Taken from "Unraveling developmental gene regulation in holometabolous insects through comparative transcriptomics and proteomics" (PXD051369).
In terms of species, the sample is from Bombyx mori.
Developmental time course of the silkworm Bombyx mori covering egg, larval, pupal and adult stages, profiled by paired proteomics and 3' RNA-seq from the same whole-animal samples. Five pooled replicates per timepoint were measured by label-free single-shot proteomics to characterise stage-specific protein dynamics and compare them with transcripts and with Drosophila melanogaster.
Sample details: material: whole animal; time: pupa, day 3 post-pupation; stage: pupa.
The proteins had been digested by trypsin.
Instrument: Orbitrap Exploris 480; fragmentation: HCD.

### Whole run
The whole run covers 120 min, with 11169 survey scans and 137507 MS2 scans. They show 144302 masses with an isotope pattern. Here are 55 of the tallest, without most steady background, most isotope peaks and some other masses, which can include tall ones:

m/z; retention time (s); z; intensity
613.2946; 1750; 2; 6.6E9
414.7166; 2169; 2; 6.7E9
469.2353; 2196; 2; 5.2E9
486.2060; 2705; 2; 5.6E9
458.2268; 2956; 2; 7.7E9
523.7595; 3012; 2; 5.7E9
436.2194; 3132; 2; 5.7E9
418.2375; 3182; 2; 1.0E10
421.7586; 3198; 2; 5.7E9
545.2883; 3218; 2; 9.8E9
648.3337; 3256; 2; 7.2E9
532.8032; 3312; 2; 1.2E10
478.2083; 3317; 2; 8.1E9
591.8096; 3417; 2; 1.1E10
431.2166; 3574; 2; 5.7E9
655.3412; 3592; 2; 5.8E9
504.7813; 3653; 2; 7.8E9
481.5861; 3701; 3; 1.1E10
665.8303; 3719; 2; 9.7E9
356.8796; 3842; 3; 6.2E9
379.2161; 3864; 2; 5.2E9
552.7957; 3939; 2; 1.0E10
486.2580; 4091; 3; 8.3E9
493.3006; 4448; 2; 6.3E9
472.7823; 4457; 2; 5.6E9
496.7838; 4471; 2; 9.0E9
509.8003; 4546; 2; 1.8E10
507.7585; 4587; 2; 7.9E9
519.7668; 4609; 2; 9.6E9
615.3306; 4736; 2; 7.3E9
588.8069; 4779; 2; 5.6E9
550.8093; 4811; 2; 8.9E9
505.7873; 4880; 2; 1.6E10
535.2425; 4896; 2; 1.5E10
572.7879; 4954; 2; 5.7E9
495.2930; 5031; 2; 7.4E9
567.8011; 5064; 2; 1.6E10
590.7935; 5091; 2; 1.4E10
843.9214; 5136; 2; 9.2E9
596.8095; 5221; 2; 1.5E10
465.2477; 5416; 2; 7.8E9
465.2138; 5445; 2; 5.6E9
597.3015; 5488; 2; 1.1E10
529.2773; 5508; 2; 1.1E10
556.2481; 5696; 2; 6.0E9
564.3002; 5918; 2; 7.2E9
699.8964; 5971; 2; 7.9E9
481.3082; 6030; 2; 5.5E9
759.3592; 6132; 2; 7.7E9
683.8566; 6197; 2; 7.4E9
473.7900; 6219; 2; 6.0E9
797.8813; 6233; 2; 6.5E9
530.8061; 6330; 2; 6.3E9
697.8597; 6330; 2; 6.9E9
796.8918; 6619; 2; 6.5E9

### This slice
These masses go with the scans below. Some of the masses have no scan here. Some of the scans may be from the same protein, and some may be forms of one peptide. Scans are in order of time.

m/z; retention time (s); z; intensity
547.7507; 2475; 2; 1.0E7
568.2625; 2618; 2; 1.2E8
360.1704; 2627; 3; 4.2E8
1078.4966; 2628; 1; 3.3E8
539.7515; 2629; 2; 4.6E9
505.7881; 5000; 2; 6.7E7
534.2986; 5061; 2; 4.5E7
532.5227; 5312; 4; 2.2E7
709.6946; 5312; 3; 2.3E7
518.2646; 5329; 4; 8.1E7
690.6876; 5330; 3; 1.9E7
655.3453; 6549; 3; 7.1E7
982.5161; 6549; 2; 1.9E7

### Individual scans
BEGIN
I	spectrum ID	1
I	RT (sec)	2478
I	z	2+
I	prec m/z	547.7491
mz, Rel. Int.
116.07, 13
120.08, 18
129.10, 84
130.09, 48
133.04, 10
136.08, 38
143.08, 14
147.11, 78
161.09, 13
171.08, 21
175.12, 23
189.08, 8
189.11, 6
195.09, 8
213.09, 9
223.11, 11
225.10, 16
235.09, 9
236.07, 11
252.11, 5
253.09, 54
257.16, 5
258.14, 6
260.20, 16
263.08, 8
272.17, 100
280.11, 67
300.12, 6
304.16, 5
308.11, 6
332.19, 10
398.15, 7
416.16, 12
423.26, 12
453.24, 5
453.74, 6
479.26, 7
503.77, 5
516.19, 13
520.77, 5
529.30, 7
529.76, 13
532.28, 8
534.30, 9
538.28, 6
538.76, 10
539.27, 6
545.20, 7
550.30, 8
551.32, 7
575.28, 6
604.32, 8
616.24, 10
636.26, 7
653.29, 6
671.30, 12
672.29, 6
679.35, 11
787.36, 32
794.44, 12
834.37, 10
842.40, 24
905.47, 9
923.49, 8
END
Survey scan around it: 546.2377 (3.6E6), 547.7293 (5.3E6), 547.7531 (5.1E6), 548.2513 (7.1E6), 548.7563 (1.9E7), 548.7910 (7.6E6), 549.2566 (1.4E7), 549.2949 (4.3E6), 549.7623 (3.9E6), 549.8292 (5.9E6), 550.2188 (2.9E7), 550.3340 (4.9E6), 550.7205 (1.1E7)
Candidate sequences: not identified

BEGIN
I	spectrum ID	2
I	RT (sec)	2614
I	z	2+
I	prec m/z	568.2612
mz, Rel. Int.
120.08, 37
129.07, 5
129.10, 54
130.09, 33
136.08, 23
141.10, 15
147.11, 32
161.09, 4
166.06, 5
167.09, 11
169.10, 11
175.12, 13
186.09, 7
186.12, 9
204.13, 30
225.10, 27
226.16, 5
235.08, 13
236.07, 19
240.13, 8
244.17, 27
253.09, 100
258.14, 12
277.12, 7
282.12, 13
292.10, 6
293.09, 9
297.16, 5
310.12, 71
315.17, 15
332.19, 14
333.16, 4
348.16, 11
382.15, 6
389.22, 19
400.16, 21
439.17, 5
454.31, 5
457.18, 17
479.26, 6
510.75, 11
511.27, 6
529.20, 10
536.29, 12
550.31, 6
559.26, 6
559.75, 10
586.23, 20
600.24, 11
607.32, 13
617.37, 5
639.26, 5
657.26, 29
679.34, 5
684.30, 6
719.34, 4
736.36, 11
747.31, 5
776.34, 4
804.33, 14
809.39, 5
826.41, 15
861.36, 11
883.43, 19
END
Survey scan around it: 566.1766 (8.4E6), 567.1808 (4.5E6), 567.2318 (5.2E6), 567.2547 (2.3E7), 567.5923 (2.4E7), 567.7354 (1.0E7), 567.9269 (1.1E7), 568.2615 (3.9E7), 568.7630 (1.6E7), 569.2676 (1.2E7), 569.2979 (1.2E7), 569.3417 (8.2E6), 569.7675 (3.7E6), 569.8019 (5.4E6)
Candidate sequences:
#1 DH[Carbamidomethyl]FEAFGQK	possible
#2 DHFE[Carbamidomethyl]AFGQK	unlikely
Peak annotations, assuming the first: y1 at 147.11; y3 at 332.19; y4 at 479.26; y4^2 at 240.13; y5 at 550.31; y6 at 679.34; y7 at 826.41; y8^2 at 510.75; b2 at 310.12; b3 at 457.18; b4 at 586.23; b5 at 657.26; b6 at 804.33; b7 at 861.36; y1-H2O at 129.10; y1-NH3 at 130.09; y2-NH3 at 258.14; y3-NH3 at 315.17; y7-NH3 at 809.39; b2-H2O at 292.10; b3-H2O at 439.17; b5-H2O at 639.26; a2 at 282.12; a6 at 776.34; prec-H2O^2 at 559.26; prec-NH3^2 at 559.75; int. GQ at 186.09; int. FE at 277.12; int. FGQ at 333.16; int. FEA at 348.16; immonium F at 120.08

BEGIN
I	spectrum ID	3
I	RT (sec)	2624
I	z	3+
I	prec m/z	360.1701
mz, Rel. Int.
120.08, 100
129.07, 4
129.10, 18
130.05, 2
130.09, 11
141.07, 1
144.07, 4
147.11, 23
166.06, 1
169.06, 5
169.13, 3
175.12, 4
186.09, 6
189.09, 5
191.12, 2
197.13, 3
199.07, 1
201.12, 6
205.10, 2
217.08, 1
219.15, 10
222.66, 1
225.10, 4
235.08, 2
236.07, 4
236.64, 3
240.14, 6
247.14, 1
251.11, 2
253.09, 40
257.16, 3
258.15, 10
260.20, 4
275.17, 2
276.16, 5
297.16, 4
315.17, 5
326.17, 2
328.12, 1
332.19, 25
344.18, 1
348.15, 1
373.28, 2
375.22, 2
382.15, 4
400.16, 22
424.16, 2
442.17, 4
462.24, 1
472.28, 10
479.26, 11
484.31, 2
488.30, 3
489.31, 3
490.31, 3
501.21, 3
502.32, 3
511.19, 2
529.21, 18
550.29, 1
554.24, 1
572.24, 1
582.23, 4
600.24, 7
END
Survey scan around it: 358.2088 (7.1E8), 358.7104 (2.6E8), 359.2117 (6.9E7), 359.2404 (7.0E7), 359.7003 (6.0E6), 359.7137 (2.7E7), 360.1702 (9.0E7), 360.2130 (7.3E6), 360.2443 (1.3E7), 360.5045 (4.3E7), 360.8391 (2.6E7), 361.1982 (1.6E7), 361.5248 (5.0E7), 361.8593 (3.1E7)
Candidate sequences:
#1 DHFEAFGQK	confident
Peak annotations: y1 at 147.11; y2 at 275.17; y3 at 332.19; y4 at 479.26; y4^2 at 240.14; y5 at 550.29; b2 at 253.09; b3 at 400.16; b4 at 529.21; b5 at 600.24; y1-H2O at 129.10; y1-NH3 at 130.09; y2-H2O at 257.16; y2-NH3 at 258.15; y3-NH3 at 315.17; y4-NH3 at 462.24; b2-H2O at 235.08; b3-H2O at 382.15; b4-H2O at 511.19; b5-H2O at 582.23; a2 at 225.10; a4 at 501.21; int. GQ at 186.09; int. FG at 205.10; int. FEA at 348.15; immonium F at 120.08

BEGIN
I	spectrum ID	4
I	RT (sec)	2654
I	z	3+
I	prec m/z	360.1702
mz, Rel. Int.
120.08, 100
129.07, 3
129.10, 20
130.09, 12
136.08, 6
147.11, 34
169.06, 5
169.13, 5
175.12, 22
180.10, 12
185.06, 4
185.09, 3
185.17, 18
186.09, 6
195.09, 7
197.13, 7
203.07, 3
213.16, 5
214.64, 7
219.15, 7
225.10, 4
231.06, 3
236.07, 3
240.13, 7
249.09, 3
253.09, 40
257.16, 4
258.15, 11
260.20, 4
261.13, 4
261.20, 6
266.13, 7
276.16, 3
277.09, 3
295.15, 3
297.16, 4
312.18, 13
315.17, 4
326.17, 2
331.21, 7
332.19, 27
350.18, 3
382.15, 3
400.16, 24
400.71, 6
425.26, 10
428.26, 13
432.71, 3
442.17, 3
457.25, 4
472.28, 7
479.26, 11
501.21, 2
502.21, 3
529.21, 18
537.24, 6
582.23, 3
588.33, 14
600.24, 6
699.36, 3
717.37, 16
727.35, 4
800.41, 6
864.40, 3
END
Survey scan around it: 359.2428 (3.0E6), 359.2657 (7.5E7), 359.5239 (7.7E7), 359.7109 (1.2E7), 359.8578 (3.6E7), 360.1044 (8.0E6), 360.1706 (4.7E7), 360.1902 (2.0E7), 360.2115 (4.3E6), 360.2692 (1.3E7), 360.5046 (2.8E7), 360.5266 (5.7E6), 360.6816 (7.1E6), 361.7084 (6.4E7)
The same precursor as scan 3. Shared peaks include that scan's b2, b3, b4, b5, y1, y3, y4 and y4^2.
Candidate sequences:
#1 DHFEAFGQK	confident
Peak annotations: y1 at 147.11; y3 at 332.19; y4 at 479.26; y4^2 at 240.13; b2 at 253.09; b3 at 400.16; b4 at 529.21; b5 at 600.24; y1-H2O at 129.10; y1-NH3 at 130.09; y2-H2O at 257.16; y2-NH3 at 258.15; y3-NH3 at 315.17; b3-H2O at 382.15; b5-H2O at 582.23; a2 at 225.10; a4 at 501.21; int. GQ at 186.09; immonium F at 120.08

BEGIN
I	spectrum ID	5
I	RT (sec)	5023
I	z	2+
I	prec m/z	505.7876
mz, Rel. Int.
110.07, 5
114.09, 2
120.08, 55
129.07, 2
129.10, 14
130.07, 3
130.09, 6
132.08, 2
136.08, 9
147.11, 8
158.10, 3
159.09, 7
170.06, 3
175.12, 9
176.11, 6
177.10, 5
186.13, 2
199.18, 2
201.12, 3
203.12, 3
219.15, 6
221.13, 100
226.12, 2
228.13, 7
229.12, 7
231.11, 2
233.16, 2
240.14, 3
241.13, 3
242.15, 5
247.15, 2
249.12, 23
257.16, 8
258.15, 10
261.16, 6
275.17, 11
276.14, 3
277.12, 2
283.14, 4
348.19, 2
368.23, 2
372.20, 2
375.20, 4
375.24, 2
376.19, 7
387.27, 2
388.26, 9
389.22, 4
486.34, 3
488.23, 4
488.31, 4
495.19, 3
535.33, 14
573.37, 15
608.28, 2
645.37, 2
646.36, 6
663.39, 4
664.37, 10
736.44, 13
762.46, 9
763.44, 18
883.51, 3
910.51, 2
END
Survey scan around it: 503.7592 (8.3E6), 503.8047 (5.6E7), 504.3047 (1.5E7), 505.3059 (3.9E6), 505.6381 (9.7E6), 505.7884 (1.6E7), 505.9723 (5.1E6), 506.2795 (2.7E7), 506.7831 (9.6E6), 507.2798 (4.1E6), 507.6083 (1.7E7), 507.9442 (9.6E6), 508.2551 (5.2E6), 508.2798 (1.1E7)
Candidate sequences:
#1 TFVQFLQK	confident
Peak annotations: y1 at 147.11; y2 at 275.17; y3 at 388.26; y4 at 535.33; y6 at 762.46; b2 at 249.12; b3 at 348.19; y1-H2O at 129.10; y1-NH3 at 130.09; y2-H2O at 257.16; y2-NH3 at 258.15; y5-NH3 at 646.36; b2-H2O at 231.11; a2 at 221.13; int. FV-CO at 219.15; int. VQ at 228.13; int. FL-CO at 233.16; int. LQ at 242.15; int. FV at 247.15; int. FL at 261.16; int. QF at 276.14; int. FVQ at 375.20; immonium F at 120.08

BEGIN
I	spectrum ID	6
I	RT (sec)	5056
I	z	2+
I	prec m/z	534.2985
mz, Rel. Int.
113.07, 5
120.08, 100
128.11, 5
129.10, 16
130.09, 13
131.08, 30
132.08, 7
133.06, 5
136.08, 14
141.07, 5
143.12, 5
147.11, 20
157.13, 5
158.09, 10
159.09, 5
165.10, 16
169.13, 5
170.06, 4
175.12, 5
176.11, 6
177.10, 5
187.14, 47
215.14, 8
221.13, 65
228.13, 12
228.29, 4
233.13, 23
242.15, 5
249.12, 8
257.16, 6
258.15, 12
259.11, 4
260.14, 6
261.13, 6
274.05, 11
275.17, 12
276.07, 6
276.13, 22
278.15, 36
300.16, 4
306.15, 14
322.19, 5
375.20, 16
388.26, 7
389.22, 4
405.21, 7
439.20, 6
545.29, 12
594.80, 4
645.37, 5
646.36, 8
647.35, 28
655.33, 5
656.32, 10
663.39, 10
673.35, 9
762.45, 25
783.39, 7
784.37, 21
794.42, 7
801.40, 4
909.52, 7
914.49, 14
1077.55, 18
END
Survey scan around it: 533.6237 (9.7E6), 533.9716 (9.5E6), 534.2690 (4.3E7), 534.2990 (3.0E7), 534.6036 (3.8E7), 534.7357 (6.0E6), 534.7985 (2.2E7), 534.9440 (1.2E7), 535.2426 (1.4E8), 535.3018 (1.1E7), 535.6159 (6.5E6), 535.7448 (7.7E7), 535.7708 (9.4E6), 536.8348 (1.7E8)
Against scan 5, this peptide measures about 57.02 Da heavier. Recurring here: that scan's y1, y2, y3 and y6. Shifted by that mass: scan 5's b2 to 306.15, b3 to 405.21.
Candidate sequences:
#1 [Carbamidomethyl]-TFVQFLQK	probable
Peak annotations: y1 at 147.11; y2 at 275.17; y3 at 388.26; y5 at 663.39; y6 at 762.45; y7 at 909.52; b2 at 306.15; b3 at 405.21; y1-H2O at 129.10; y1-NH3 at 130.09; y2-H2O at 257.16; y2-NH3 at 258.15; y5-NH3 at 646.36; a1 at 131.08; a2 at 278.15; int. FVQ at 375.20; int. QFL at 389.22; immonium F at 120.08

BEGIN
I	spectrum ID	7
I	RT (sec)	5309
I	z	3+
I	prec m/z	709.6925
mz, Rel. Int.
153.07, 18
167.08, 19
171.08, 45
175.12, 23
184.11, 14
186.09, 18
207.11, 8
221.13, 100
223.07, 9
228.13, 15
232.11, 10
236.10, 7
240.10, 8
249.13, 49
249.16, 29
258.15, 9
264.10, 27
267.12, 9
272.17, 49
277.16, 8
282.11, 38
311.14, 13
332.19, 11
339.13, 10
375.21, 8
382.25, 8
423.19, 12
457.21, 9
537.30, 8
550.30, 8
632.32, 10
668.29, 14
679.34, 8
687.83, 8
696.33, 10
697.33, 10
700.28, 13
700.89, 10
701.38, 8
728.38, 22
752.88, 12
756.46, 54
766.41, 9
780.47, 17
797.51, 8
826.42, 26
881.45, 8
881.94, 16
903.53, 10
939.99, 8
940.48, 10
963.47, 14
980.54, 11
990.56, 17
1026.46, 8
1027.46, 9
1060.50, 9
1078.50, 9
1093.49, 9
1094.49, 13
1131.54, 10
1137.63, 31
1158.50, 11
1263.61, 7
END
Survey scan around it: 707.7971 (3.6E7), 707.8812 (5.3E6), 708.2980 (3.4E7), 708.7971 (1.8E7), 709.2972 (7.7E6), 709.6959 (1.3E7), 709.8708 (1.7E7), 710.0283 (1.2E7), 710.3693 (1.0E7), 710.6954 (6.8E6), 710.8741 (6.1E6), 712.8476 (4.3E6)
Candidate sequences:
#1 TFVQFLQK[Carbamidomethyl]DHFEAFGQK	probable
Peak annotations: y3 at 332.19; y5 at 550.30; y6 at 679.34; y7 at 826.42; y8 at 963.47; y9 at 1078.50; y10 at 1263.61; y10^2 at 632.32; y11^2 at 696.33; y12^2 at 752.88; y15^2 at 939.99; b2 at 249.13; y2-NH3 at 258.15; y9-H2O at 1060.50; y11-NH3^2 at 687.83; y14-H2O^2 at 881.45; y14-NH3^2 at 881.94; a2 at 221.13

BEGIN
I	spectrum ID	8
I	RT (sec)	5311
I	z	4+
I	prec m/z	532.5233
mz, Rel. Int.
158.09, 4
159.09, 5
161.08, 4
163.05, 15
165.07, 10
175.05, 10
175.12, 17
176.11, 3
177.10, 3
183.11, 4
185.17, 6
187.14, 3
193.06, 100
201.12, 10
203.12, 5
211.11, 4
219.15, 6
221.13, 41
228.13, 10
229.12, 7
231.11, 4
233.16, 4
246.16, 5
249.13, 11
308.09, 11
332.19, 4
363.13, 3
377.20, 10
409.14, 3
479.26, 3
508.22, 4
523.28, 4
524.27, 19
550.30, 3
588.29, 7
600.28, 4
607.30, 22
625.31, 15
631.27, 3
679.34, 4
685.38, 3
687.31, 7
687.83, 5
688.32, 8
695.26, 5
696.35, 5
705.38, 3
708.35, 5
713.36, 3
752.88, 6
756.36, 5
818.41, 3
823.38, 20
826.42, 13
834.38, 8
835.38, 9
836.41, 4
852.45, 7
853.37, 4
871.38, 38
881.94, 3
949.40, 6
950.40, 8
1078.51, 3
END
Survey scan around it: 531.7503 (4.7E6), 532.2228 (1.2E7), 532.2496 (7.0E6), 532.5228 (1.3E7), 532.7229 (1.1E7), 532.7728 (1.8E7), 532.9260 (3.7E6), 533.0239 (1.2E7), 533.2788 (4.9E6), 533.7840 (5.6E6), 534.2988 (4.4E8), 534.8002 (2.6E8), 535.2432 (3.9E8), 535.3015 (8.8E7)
The same neutral mass as scan 7, at another charge and at about the same time. The peaks in common include scan 7's b2, y3, y5, y6, y7, y9, y11^2 and y12^2.
Candidate sequences:
#1 TFVQFLQK[Carbamidomethyl]DHFEAFGQK	likely
#2 TFVQFLQKDH[Carbamidomethyl]FEAFGQK	unlikely
Peak annotations, assuming the first: y3 at 332.19; y4 at 479.26; y5 at 550.30; y6 at 679.34; y7 at 826.42; y9 at 1078.51; y11^2 at 696.35; y12^2 at 752.88; b2 at 249.13; y11-NH3^2 at 687.83; y14-NH3^2 at 881.94; b2-H2O at 231.11; a2 at 221.13

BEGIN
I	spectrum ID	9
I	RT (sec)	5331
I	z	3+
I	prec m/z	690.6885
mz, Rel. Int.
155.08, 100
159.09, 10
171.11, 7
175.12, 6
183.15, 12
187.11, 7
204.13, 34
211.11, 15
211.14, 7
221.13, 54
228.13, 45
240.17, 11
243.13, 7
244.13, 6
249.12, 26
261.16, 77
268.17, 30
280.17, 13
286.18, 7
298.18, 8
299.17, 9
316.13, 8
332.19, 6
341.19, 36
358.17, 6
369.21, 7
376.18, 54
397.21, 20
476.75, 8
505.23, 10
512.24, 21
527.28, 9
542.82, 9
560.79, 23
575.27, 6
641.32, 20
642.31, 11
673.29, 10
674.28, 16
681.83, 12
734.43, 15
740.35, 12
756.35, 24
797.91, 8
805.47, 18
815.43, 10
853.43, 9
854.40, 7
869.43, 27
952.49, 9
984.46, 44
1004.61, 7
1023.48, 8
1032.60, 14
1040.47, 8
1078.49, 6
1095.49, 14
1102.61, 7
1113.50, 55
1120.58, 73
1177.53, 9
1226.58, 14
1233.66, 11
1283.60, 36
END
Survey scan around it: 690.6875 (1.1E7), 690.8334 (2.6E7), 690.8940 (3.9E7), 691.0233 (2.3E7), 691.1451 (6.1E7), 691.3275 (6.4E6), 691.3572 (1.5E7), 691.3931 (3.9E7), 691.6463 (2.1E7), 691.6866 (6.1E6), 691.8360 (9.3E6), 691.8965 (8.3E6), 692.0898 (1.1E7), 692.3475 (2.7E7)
Compared with scan 7, this peptide measures about 57.01 Da lighter. The peaks in common include scan 7's b2, y3 and y9.
Candidate sequences:
#1 TFVQFLQKDHFEAFGQK	probable
Peak annotations: y3 at 332.19; y9 at 1078.49; y13^2 at 797.91; b2 at 249.12; y14-NH3^2 at 853.43; a2 at 221.13

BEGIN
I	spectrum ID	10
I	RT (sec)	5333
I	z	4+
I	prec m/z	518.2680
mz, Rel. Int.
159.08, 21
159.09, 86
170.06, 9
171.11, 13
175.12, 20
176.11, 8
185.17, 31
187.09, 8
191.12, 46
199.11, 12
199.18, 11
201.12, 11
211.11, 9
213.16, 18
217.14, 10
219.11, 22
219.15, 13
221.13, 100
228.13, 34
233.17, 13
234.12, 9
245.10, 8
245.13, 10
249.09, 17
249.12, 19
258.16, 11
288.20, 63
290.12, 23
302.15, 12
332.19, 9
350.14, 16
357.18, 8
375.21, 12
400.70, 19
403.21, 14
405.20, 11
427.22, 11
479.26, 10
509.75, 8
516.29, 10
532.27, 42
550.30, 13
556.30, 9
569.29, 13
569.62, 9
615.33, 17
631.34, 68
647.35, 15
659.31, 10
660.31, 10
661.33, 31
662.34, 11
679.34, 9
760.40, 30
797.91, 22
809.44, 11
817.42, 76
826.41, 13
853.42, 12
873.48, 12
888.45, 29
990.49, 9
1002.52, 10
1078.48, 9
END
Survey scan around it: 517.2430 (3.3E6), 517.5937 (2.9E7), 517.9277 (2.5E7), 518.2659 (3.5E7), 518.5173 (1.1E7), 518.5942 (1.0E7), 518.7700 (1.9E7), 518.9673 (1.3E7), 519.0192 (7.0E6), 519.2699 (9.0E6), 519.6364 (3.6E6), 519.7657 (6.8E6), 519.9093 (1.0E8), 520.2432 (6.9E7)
Same neutral mass as scan 9, in a different charge state and at about the same time. Recurring here: that scan's b2, y3, y9 and y13^2.
Candidate sequences:
#1 TFVQFLQKDHFEAFGQK	confident
Peak annotations: y3 at 332.19; y4 at 479.26; y5 at 550.30; y6 at 679.34; y7 at 826.41; y9 at 1078.48; y13^2 at 797.91; y13^3 at 532.27; b2 at 249.12; y6-H2O at 661.33; y7-NH3^2 at 405.20; y11-NH3^2 at 659.31; y14-NH3^2 at 853.42; a2 at 221.13; int. FVQ at 375.21

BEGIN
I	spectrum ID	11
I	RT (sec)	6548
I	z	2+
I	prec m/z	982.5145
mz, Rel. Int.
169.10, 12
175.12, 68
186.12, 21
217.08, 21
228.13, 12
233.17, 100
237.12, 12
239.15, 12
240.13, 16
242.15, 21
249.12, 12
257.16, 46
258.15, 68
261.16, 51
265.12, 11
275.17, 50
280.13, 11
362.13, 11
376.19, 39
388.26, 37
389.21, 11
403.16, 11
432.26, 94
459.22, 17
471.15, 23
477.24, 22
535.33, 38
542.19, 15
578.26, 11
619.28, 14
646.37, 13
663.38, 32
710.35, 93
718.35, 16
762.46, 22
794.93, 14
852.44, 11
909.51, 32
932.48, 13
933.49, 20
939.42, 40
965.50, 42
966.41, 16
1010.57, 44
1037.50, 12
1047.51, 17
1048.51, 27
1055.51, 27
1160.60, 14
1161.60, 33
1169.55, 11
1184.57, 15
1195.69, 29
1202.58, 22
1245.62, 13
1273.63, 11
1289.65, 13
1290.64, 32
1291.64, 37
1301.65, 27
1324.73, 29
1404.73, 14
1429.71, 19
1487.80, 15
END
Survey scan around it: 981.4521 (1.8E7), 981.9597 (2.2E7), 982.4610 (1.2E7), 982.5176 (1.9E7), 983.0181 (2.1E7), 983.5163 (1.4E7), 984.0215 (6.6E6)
Relative to scan 6, this peptide measures about 896.43 Da heavier. The peaks in common include scan 6's y2, y3, y5 and y6. Moved by the same mass: that scan's b2 to 1202.58 (b9 here), b3 to 1301.65 (b10 here).
Candidate sequences:
#1 FLDTYEK[Carbamidomethyl]TFVQFLQK	probable
Peak annotations: y2 at 275.17; y3 at 388.26; y4 at 535.33; y5 at 663.38; y6 at 762.46; y8 at 1010.57; y9 at 1195.69; y10 at 1324.73; y11 at 1487.80; y12^2 at 794.93; y13^2 at 852.44; b2 at 261.16; b3 at 376.19; b4 at 477.24; b8 at 1055.51; b9 at 1202.58; b10 at 1301.65; b11 at 1429.71; y2-H2O at 257.16; y2-NH3 at 258.15; b4-H2O at 459.22; b8-H2O at 1037.50; b9-H2O at 1184.57; a2 at 233.17; int. DT at 217.08; int. VQ at 228.13; int. TY-CO at 237.12; int. LQ at 242.15; int. TF at 249.12; int. TY at 265.12

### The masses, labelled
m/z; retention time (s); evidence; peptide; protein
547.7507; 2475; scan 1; unlabelled; -
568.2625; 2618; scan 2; DH[Carbamidomethyl]FEAFGQK (uncertain); SP2, if the peptide is right
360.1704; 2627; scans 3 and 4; DHFEAFGQK; SP2
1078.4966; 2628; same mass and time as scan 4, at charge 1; DHFEAFGQK; SP2
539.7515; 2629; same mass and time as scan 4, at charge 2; DHFEAFGQK; SP2
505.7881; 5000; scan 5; TFVQFLQK; SP2
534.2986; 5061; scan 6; [Carbamidomethyl]-TFVQFLQK; SP2
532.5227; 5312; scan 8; TFVQFLQK[Carbamidomethyl]DHFEAFGQK (uncertain); SP2, if the peptide is right
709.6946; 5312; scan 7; TFVQFLQK[Carbamidomethyl]DHFEAFGQK; SP2
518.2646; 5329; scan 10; TFVQFLQKDHFEAFGQK; SP2
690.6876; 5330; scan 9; TFVQFLQKDHFEAFGQK; SP2
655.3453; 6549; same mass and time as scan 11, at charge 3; FLDTYEK[Carbamidomethyl]TFVQFLQK; SP2
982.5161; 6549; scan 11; FLDTYEK[Carbamidomethyl]TFVQFLQK; SP2

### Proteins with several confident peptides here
- Scans 3, 4, 5, 6, 7, 9, 10 and 11: 4 peptides of Sex-specific storage-protein 2 (SP2, P20613). These scans cover residues 332-355 of its 704 residues. Scans 2 and 8 may belong here too.